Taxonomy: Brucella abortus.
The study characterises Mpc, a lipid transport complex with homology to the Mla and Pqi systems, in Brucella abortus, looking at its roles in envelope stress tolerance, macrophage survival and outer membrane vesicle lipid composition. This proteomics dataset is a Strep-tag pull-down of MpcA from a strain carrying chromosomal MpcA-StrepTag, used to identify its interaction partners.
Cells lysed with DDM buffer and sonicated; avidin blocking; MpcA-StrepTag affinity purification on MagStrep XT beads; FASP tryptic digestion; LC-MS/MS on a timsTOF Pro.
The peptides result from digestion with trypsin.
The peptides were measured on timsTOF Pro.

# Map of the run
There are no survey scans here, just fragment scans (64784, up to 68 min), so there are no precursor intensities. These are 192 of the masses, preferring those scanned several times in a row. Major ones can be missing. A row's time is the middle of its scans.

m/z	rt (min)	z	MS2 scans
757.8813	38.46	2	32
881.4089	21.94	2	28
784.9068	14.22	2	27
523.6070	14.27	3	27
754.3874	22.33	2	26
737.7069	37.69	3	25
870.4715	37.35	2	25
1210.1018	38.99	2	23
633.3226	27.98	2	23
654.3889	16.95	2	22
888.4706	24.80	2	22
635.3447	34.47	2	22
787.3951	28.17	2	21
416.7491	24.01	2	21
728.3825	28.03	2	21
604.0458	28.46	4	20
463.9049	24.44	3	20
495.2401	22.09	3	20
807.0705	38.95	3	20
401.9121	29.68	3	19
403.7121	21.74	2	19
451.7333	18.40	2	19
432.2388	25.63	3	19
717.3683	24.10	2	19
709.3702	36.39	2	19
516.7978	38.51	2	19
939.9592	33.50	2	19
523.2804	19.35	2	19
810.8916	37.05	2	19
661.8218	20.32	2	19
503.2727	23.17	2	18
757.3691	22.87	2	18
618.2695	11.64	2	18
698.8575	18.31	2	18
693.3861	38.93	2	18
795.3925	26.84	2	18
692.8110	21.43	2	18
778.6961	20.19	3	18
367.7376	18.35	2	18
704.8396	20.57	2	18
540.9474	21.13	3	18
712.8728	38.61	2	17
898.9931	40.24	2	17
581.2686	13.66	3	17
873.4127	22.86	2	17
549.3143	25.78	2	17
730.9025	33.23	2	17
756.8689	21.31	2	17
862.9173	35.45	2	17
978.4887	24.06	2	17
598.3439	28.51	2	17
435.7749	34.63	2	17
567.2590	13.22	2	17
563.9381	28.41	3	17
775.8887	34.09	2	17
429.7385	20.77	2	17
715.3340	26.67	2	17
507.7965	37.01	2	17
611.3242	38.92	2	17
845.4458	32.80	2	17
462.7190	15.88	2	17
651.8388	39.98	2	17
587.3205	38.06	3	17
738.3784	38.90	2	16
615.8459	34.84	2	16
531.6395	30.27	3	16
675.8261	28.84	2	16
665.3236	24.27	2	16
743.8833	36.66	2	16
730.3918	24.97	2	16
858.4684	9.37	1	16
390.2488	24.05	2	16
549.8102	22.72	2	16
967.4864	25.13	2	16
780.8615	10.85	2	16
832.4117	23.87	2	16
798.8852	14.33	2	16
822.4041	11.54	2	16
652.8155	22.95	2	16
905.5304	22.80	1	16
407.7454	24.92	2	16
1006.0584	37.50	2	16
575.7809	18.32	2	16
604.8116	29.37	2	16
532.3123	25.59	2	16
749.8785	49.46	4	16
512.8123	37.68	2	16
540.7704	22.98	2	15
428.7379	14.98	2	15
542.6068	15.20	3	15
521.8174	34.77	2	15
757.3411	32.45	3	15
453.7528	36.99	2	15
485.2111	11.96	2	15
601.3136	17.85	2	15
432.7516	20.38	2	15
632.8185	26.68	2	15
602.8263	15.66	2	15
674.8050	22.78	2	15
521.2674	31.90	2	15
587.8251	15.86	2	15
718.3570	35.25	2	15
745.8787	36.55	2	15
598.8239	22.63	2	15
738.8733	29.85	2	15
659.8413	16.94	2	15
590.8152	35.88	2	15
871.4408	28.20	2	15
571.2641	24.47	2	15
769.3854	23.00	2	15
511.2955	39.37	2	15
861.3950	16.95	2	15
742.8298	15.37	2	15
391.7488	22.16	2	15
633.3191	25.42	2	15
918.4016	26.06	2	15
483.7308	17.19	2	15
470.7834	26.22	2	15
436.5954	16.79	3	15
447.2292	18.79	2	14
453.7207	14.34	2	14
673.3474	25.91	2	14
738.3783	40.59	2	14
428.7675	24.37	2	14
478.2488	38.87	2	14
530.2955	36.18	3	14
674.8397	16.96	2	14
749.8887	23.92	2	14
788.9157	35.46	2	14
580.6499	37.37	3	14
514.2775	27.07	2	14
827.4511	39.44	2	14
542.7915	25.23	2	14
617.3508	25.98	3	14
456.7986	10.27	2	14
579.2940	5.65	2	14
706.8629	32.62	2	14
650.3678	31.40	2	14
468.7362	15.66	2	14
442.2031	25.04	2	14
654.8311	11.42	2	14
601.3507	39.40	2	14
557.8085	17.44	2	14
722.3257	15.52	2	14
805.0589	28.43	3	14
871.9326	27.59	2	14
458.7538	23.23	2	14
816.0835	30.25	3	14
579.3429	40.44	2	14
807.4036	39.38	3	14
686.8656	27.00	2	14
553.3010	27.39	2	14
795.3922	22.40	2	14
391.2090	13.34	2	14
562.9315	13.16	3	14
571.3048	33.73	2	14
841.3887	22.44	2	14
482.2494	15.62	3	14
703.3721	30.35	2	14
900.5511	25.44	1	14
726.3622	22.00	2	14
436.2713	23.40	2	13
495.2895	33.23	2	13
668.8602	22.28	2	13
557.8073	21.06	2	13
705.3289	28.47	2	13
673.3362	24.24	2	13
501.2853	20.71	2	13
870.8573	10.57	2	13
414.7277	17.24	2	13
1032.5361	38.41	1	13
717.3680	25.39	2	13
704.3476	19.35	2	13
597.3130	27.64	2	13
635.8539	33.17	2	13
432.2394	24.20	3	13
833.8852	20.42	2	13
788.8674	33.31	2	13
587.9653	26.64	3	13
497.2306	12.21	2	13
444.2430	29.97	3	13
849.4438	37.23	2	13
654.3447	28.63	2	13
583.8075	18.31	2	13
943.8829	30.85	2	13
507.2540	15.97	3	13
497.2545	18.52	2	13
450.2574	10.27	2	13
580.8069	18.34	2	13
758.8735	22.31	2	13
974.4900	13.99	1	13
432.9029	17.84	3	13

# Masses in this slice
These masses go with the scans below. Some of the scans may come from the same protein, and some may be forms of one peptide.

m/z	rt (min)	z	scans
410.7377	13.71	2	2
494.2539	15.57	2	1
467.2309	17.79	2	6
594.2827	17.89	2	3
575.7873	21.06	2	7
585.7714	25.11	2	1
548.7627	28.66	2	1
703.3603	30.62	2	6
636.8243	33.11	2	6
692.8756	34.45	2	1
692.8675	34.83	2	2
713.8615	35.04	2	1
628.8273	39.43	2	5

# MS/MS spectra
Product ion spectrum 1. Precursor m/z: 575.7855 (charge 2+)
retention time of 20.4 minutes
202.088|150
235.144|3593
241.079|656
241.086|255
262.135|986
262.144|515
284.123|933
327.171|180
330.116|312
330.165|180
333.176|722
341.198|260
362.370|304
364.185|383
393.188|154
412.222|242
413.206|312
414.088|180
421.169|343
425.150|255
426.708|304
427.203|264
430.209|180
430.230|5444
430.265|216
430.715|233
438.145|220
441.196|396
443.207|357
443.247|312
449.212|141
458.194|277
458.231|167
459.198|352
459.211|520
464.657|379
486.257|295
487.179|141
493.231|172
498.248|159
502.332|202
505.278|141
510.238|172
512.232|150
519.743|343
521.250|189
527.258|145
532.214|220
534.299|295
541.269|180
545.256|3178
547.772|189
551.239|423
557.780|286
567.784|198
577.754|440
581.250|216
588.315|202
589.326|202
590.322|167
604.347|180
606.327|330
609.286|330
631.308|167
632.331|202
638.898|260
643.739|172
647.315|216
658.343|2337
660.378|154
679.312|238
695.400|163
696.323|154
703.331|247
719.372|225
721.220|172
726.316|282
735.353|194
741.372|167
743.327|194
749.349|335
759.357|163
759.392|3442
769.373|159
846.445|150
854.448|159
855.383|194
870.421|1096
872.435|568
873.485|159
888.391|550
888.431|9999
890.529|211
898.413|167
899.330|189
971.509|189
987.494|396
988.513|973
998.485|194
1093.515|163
Peptide matches:
- YVETIDPADK [confident]
Assignments:
235.144	a2
262.144	y2
284.123	internal DPA
330.165	internal VET
333.176	y3
364.185	a3
412.222	y4-18
413.206	y4-17
430.230	y4
443.247	internal VETI
459.211	internal ETID
493.231	b4
545.256	y5
658.343	y6
703.331	b6-18
741.372	y7-18
759.392	y7
870.421	y8-18
888.431	y8
987.494	y9

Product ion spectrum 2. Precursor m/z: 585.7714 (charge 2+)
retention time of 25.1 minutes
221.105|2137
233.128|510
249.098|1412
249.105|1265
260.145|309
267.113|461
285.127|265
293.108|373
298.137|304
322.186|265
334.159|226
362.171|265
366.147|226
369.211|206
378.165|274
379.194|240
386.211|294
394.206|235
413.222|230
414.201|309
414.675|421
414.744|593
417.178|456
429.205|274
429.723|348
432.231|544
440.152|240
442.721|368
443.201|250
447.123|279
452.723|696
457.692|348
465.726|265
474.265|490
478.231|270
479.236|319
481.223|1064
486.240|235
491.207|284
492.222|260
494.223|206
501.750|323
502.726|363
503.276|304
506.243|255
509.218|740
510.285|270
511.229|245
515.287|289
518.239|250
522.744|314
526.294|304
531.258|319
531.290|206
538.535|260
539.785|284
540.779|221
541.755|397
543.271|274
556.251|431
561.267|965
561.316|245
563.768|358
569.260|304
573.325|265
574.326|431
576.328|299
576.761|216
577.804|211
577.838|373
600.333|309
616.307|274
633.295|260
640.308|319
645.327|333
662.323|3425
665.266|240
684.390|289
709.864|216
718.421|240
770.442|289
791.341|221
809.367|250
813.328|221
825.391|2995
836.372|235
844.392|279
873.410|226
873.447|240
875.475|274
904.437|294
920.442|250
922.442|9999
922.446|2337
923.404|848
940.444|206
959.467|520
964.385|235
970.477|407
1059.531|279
Peptide matches:
- [-17.0265]-QHPYTEWAR [confident]
Assignments:
221.105	a2
249.098	b2
362.171	internal PYT
417.178	internal TEW
432.231	y3
452.723	y7-18^2
481.223	a4
491.207	b4-18
509.218	b4
543.271	y4-18
561.267	y4
576.761	parent-18^2
662.323	y5
825.391	y6
904.437	y7-18
922.442	y7

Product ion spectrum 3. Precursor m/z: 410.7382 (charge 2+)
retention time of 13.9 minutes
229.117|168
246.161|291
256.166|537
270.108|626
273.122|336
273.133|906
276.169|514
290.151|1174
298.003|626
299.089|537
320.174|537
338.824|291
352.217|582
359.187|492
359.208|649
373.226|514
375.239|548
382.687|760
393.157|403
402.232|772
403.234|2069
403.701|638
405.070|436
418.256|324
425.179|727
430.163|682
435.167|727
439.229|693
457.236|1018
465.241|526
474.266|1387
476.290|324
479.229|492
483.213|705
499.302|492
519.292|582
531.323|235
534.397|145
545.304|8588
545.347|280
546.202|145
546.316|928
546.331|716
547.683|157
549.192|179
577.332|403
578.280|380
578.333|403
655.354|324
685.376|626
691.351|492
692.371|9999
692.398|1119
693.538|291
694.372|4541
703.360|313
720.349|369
Peptide matches:
- KFAAIDR [confident]
Assignments:
229.117	internal ID
256.166	internal AAI
273.122	y2-17
276.169	b2
290.151	y2
403.234	y3
457.236	y4-17
474.266	y4
531.323	b5
545.304	y5
692.371	y6

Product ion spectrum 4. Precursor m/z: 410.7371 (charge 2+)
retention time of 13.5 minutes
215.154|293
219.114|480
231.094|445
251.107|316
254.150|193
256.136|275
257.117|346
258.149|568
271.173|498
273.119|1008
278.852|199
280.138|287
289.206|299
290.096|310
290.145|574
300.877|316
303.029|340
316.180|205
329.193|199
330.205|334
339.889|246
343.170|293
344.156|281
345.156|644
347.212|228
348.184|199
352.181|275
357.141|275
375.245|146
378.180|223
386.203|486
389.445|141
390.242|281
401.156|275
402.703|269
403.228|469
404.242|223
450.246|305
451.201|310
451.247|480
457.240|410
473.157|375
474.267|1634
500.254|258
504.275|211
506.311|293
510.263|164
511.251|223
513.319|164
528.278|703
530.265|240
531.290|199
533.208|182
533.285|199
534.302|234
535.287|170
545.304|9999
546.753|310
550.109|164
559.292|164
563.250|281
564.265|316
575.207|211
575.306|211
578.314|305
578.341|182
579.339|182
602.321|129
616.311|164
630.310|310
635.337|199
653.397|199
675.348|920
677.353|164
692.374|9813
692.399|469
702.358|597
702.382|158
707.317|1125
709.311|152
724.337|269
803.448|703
The same precursor as scan 3 and at about the same time. Recurring here: that scan's y2, y3, y4, y5 and y6.
Peptide matches:
- KFAAIDR [confident]
Assignments:
219.114	internal FA
273.119	y2-17
290.145	y2
329.193	b3-18
347.212	b3
386.203	y3-17
403.228	y3
457.240	y4-17
474.267	y4
513.319	b5-18
528.278	y5-17
545.304	y5
675.348	y6-17
692.374	y6

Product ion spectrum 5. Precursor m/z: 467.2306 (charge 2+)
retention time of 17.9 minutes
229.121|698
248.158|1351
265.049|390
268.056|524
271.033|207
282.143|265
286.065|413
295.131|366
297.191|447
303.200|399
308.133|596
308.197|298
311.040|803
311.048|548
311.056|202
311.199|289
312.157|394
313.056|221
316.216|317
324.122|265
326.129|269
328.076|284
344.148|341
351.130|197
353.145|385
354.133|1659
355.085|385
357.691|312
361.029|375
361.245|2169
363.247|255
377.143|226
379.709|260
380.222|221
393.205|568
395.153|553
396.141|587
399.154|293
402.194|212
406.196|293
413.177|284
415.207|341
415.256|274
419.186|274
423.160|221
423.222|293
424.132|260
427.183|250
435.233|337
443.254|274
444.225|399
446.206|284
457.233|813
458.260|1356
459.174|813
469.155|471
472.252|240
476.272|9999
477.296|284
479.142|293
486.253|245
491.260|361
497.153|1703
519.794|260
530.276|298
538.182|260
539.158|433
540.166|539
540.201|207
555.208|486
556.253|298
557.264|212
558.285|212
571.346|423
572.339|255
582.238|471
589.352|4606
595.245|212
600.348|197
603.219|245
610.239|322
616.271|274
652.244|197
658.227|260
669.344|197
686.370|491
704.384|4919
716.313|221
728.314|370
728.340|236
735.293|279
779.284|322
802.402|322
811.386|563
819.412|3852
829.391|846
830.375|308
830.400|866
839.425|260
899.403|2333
Peptide matches:
- NDDIDLTK [confident]
Assignments:
248.158	y2
328.076	b3-17
344.148	internal DDI
361.245	y3
457.233	internal DIDL
458.260	y4-18
459.174	internal DDID
476.272	y4
555.208	b5-18
571.346	y5-18
589.352	y5
686.370	y6-18
704.384	y6
819.412	y7

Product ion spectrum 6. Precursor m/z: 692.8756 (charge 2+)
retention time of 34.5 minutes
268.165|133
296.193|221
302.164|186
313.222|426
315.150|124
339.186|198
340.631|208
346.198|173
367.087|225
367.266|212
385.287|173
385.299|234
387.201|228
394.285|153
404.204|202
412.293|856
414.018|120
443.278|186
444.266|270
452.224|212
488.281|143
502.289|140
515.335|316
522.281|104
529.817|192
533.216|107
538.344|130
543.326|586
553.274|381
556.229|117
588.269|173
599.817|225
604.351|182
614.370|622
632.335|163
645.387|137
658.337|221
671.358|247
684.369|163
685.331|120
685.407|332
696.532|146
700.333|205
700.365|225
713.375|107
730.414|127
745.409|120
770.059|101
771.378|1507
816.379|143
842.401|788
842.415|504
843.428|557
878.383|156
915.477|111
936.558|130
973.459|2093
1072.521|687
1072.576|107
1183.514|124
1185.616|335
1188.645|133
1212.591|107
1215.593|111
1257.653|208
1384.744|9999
Peptide matches:
- KALVMAAFTNYR [confident]
Assignments:
296.193	b3-17
313.222	b3
394.285	b4-18
412.293	b4
452.224	y3
515.335	a5
543.326	b5
553.274	y4
614.370	b6
684.369	parent-17^2
685.407	b7
700.333	y5
771.378	y6
842.415	y7
973.459	y8
1072.521	y9
1185.616	y10
1384.744	parent

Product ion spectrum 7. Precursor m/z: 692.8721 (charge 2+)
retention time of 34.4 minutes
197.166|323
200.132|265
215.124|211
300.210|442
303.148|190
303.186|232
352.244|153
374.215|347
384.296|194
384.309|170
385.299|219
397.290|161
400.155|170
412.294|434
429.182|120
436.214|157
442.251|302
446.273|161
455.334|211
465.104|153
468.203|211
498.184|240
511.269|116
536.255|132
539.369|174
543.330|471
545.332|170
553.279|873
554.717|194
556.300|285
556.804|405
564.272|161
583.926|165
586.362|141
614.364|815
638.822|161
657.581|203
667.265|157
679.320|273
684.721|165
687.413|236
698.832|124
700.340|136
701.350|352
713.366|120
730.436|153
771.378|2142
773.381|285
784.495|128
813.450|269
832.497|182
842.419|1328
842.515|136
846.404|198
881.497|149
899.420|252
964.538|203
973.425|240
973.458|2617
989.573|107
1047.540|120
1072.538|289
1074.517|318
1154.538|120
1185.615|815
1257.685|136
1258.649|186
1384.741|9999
Same precursor as scan 6 and at about the same time. Recurring here: that scan's b6, y4, y5, y6, y7, y8, y9 and y10.
Peptide matches:
- KALVMAAFTNYR [confident]
Assignments:
384.296	a4
412.294	b4
536.255	y4-17
543.330	b5
553.279	y4
614.364	b6
700.340	y5
771.378	y6
842.419	y7
973.458	y8
1072.538	y9
1185.615	y10
1384.741	parent

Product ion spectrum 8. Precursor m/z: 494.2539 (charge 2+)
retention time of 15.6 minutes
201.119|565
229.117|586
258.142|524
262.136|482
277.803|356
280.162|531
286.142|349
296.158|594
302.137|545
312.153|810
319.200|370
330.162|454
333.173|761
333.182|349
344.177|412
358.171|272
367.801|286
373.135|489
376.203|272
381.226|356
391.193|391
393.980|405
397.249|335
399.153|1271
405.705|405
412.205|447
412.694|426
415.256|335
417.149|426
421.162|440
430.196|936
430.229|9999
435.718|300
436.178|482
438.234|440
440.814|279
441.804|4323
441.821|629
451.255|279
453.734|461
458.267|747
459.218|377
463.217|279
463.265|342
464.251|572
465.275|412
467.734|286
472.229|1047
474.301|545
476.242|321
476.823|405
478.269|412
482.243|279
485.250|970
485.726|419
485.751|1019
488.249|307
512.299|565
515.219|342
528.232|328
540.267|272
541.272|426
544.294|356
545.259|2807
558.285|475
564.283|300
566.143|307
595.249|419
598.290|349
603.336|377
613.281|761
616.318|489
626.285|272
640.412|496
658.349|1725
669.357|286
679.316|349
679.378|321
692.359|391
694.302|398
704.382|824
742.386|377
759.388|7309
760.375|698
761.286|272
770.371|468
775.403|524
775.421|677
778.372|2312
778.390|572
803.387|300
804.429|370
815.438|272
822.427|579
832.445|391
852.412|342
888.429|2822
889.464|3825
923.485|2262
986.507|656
Compared with scan 1, this peptide measures about 163.06 Da lighter. Recurring here: that scan's y2, y3, y4, y5, y6, y7 and y8. Shifted by that mass: scan 1's b4 to 330.162 (b3 here).
Peptide matches:
- VETIDPADK [confident]
Assignments:
229.117	b2
262.136	y2
312.153	b3-18
330.162	b3
333.173	y3
399.153	internal DPAD
430.229	y4
435.718	y8-18^2
485.250	parent-18^2
485.751	parent-18^2 13C
528.232	y5-17
540.267	b5-18
545.259	y5
558.285	b5
658.349	y6
759.388	y7
888.429	y8

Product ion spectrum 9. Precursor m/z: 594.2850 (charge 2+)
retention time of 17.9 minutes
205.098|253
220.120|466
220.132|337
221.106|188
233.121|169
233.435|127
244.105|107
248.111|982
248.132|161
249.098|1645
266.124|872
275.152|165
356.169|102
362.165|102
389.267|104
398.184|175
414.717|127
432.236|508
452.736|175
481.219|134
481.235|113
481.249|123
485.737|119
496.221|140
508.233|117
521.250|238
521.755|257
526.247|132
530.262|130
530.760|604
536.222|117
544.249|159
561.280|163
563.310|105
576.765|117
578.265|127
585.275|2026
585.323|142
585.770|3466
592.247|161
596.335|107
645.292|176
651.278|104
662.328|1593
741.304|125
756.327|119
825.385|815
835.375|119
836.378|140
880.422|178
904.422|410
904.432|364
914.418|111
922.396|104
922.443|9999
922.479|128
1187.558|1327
Against scan 2, the neutral mass is about 17.03 Da heavier. Shared peaks include that scan's y3, y4, y5, y6 and y7. Moved by the same mass: scan 2's b2 to 266.124, b4 to 526.247.
Peptide matches:
- QHPYTEWAR [confident]
Assignments:
248.111	b2-18
249.098	b2-17
266.124	b2
398.184	internal HPY
432.236	y3
508.233	b4-18
521.250	y8-18^2
521.755	y8-18^2 13C
526.247	b4
530.262	y8^2
544.249	y4-17
561.280	y4
585.275	parent-18^2
585.770	parent-17^2
645.292	y5-17
662.328	y5
756.327	b6
825.385	y6
904.432	y7-18
922.443	y7
1187.558	parent

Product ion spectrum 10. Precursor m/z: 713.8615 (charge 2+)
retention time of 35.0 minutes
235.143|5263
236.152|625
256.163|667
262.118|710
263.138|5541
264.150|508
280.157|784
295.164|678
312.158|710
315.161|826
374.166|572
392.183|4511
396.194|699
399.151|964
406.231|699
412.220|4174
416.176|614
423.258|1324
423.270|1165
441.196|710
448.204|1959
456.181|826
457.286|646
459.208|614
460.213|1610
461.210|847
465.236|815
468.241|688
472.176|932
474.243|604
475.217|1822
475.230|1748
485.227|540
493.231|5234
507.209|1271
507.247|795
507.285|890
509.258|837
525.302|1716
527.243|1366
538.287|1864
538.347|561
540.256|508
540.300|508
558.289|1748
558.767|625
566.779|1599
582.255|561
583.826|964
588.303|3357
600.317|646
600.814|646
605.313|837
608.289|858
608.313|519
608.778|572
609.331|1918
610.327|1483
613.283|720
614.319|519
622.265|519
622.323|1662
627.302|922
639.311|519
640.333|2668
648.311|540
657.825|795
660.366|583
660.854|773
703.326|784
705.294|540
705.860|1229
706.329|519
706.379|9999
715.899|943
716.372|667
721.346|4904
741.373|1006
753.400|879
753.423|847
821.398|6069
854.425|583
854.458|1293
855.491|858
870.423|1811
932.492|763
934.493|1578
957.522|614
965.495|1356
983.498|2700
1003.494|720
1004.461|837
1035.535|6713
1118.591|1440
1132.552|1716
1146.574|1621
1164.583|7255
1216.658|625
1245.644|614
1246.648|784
Against scan 1, the neutral mass is about 276.15 Da heavier. The peaks in common include scan 1's b4. Shifted by that mass: scan 1's y2 to 538.287 (y4 here), y3 to 609.331 (y5 here), y4 to 706.379 (y6 here), y5 to 821.398 (y7 here), y6 to 934.493 (y8 here).
Peptide matches:
- YVETIDPADKLY [confident]
Assignments:
235.143	a2
263.138	b2
295.164	y2
374.166	b3-18
392.183	b3
399.151	internal DPAD
406.231	y3-17
412.220	internal PADK
423.258	y3
459.208	internal ETID
465.236	a4
475.217	b4-18
493.231	b4
509.258	y9-18^2
525.302	internal PADKL
538.287	y4
566.779	b10^2
588.303	b5-18
609.331	y5
614.319	b11-18^2
703.326	b6-18
706.379	y6
721.346	b6
821.398	y7
934.493	y8
1004.461	b9
1035.535	y9
1132.552	b10
1146.574	y10-18
1164.583	y10
1245.644	b11
1246.648	b11 13C

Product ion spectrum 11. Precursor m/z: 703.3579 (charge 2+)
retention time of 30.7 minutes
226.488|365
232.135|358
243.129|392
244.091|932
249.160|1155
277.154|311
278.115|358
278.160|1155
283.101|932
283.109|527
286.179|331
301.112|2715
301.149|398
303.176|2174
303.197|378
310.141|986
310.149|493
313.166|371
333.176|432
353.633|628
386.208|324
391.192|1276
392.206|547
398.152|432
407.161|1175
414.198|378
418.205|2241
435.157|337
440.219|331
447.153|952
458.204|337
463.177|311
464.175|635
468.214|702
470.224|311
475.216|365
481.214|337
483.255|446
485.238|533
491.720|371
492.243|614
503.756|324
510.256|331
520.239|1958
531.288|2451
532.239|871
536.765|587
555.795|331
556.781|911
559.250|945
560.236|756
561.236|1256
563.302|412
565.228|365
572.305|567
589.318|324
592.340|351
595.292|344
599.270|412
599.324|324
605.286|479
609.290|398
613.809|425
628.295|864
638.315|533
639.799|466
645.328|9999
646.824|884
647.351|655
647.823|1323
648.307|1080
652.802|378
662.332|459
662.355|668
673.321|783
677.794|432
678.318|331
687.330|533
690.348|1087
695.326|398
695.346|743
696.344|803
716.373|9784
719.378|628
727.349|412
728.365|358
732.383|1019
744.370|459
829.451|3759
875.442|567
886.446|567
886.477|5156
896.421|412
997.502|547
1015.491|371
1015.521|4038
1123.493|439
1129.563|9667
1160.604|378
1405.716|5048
Peptide matches:
- LYNEGLANLDAGR [confident]
Assignments:
244.091	internal NE
249.160	a2
277.154	b2
278.115	internal YN
283.101	internal NEG-18
301.112	internal NEG
303.176	y3
391.192	b3
414.198	internal NEGL
418.205	y4
464.175	internal YNEG
492.243	a4
520.239	b4
531.288	y5
559.250	b5-18
560.236	b5-17
628.295	y6-17
645.328	y6
646.824	y12^2
662.355	a6
673.321	b6-17
690.348	b6
716.373	y7
744.370	b7-17
829.451	y8
875.442	b8
886.477	y9
997.502	y10-18
1015.521	y10
1129.563	y11
1405.716	parent

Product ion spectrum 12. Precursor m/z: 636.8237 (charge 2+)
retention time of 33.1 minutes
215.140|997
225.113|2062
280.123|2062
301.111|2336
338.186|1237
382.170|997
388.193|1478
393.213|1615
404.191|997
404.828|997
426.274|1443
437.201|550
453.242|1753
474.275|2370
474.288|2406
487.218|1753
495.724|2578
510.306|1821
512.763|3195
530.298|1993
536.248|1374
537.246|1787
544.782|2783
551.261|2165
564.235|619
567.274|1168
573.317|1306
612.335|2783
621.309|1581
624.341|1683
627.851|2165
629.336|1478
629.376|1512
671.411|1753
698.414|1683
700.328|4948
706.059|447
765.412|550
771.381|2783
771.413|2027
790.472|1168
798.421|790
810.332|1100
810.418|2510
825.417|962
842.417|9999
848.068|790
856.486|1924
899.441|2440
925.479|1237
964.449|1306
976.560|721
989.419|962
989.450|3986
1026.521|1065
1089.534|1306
Relative to scan 7, this peptide measures about 112.10 Da lighter. Shared peaks include scan 7's y5, y6 and y7.
Peptide matches:
- ALVM[+15.9949]AAFTNYR [confident]
Assignments:
338.186	y2
536.248	y4-17
573.317	b6
700.328	y5
771.381	y6
842.417	y7
989.450	y8

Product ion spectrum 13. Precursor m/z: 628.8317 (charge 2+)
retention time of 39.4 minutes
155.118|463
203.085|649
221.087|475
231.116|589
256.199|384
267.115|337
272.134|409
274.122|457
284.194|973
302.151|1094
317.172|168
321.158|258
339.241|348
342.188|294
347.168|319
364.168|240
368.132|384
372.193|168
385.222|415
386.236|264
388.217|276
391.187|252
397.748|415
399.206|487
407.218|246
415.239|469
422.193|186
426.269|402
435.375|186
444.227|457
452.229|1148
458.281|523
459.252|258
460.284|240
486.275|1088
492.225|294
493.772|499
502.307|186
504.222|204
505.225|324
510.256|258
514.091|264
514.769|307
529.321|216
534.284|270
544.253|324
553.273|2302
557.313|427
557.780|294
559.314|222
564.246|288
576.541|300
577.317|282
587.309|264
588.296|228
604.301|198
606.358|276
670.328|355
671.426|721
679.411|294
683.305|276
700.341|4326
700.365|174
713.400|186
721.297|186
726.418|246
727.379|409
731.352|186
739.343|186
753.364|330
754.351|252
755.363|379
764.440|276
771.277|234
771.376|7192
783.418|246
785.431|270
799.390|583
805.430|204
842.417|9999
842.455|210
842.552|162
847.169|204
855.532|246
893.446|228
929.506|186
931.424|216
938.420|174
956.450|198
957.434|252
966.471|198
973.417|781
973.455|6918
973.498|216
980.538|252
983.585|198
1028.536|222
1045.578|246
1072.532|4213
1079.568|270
Relative to scan 12, this peptide measures about 15.98 Da lighter. The peaks in common include that scan's y5, y6 and y7. Moved by the same mass: that scan's y8 to 973.455.
Peptide matches:
- ALVMAAFTNYR [fairly confident]
Assignments:
203.085	internal MA
231.116	internal VM
256.199	a3
274.122	internal MAA
284.194	b3
302.151	internal VMA
321.158	y2-17
415.239	b4
452.229	y3
458.281	a5
486.275	b5
529.321	a6
553.273	y4
557.313	b6
683.305	y5-17
700.341	y5
753.364	y6-18
754.351	y6-17
771.376	y6
805.430	b8
842.417	y7
973.455	y8
1072.532	y9

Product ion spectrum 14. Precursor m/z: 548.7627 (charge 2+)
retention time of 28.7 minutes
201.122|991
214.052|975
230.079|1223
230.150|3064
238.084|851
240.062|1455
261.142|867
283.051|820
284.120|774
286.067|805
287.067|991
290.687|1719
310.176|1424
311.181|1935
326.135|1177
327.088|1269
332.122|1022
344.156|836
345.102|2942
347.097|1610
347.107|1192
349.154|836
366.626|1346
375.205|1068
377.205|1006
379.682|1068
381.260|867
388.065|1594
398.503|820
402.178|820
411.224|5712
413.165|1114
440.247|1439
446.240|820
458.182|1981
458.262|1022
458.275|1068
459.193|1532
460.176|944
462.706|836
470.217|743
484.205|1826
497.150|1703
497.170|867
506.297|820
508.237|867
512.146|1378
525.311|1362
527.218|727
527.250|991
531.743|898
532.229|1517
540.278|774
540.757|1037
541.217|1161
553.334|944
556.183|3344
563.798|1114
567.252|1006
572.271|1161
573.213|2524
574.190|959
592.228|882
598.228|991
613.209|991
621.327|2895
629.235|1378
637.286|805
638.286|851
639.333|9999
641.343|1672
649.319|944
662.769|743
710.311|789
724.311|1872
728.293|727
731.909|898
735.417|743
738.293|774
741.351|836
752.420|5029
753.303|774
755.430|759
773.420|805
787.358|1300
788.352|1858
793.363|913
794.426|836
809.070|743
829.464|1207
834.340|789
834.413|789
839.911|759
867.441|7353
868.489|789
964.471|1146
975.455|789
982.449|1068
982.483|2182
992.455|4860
Relative to scan 5, the neutral mass is about 163.06 Da heavier. Shifted by that mass: scan 5's y2 to 411.224 (y3 here), y4 to 639.333 (y5 here), y5 to 752.420 (y6 here), y6 to 867.441 (y7 here), y7 to 982.483 (y8 here).
Peptide matches:
- NDDIDLTKY [confident]
Assignments:
230.079	b2
310.176	y2
327.088	b3-18
345.102	b3
411.224	y3
458.182	b4
458.262	internal DLTK
506.297	y4-18
556.183	b5-17
573.213	b5
621.327	y5-18
639.333	y5
752.420	y6
787.358	b7
867.441	y7
964.471	y8-18
982.483	y8

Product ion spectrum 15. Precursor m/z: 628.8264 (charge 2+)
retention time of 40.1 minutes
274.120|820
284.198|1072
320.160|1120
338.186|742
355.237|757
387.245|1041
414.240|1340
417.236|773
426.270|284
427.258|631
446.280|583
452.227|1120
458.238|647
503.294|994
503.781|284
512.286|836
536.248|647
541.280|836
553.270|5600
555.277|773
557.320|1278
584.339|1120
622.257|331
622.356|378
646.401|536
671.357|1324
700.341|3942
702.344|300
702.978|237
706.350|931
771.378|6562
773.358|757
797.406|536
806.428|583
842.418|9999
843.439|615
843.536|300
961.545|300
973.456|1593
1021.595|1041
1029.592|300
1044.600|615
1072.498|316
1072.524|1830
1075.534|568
The same precursor as scan 13. The peaks in common include that scan's b6, y3, y4, y5, y6, y7, y8 and y9.
Peptide matches:
- ALVMAAFTNYR [confident]
Assignments:
274.120	internal MAA
284.198	b3
320.160	internal AFT
338.186	y2
452.227	y3
536.248	y4-17
553.270	y4
557.320	b6
700.341	y5
771.378	y6
842.418	y7
973.456	y8
1072.524	y9

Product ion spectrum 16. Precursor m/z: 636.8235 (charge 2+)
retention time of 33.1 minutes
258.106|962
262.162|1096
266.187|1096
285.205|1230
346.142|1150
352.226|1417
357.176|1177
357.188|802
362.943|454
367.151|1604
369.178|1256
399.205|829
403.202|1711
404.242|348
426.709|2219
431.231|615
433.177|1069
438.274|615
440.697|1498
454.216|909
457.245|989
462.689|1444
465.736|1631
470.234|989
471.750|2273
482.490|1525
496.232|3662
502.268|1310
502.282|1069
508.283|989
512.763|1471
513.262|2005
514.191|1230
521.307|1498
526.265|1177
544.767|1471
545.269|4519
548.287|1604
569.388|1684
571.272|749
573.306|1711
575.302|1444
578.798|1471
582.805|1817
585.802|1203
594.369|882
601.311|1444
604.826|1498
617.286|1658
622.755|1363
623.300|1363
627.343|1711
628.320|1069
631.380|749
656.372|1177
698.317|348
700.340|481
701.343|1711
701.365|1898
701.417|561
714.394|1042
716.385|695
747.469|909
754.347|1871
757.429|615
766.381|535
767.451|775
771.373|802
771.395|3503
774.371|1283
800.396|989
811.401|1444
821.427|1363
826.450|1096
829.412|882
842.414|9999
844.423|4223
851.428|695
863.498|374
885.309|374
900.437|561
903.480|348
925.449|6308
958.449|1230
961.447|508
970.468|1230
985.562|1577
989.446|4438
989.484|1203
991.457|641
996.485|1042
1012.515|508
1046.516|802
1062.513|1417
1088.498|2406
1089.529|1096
Same precursor as scan 12 and at about the same time. Recurring here: that scan's b6, y5, y6, y7 and y8.
Peptide matches:
- ALVM[+15.9949]AAFTNYR [confident]
Assignments:
266.187	b3-18
431.231	b4
502.268	b5
512.763	y9-64^2
544.767	y9^2
573.306	b6
601.311	y10^2
604.826	parent-64^2
628.320	parent-17^2
656.372	b7-64
700.340	y5
754.347	y6-17
771.373	y6
821.427	b8
842.414	y7
925.449	y8-64
989.446	y8
1088.498	y9

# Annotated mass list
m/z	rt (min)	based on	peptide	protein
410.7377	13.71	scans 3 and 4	KFAAIDR	comL
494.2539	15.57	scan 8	VETIDPADK	comL
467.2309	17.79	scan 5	NDDIDLTK	comL
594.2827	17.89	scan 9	QHPYTEWAR	comL
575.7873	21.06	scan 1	YVETIDPADK	comL
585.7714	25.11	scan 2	[-17.0265]-QHPYTEWAR	comL
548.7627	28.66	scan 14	NDDIDLTKY	comL
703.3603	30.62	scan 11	LYNEGLANLDAGR	comL
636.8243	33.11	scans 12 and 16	ALVM[+15.9949]AAFTNYR	comL
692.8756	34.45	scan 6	KALVMAAFTNYR	comL
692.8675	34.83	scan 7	KALVMAAFTNYR	comL
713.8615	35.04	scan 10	YVETIDPADKLY	comL
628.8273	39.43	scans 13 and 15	ALVMAAFTNYR	comL

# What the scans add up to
- Scans 1, 2, 3, 4, 5, 6, 7, 8, 9, 10, 11, 12, 13, 14, 15 and 16: 10 peptides of Outer membrane protein assembly factor BamD (comL, Q57C87). These scans cover residues 32-62 and 69-96 of its 287 residues.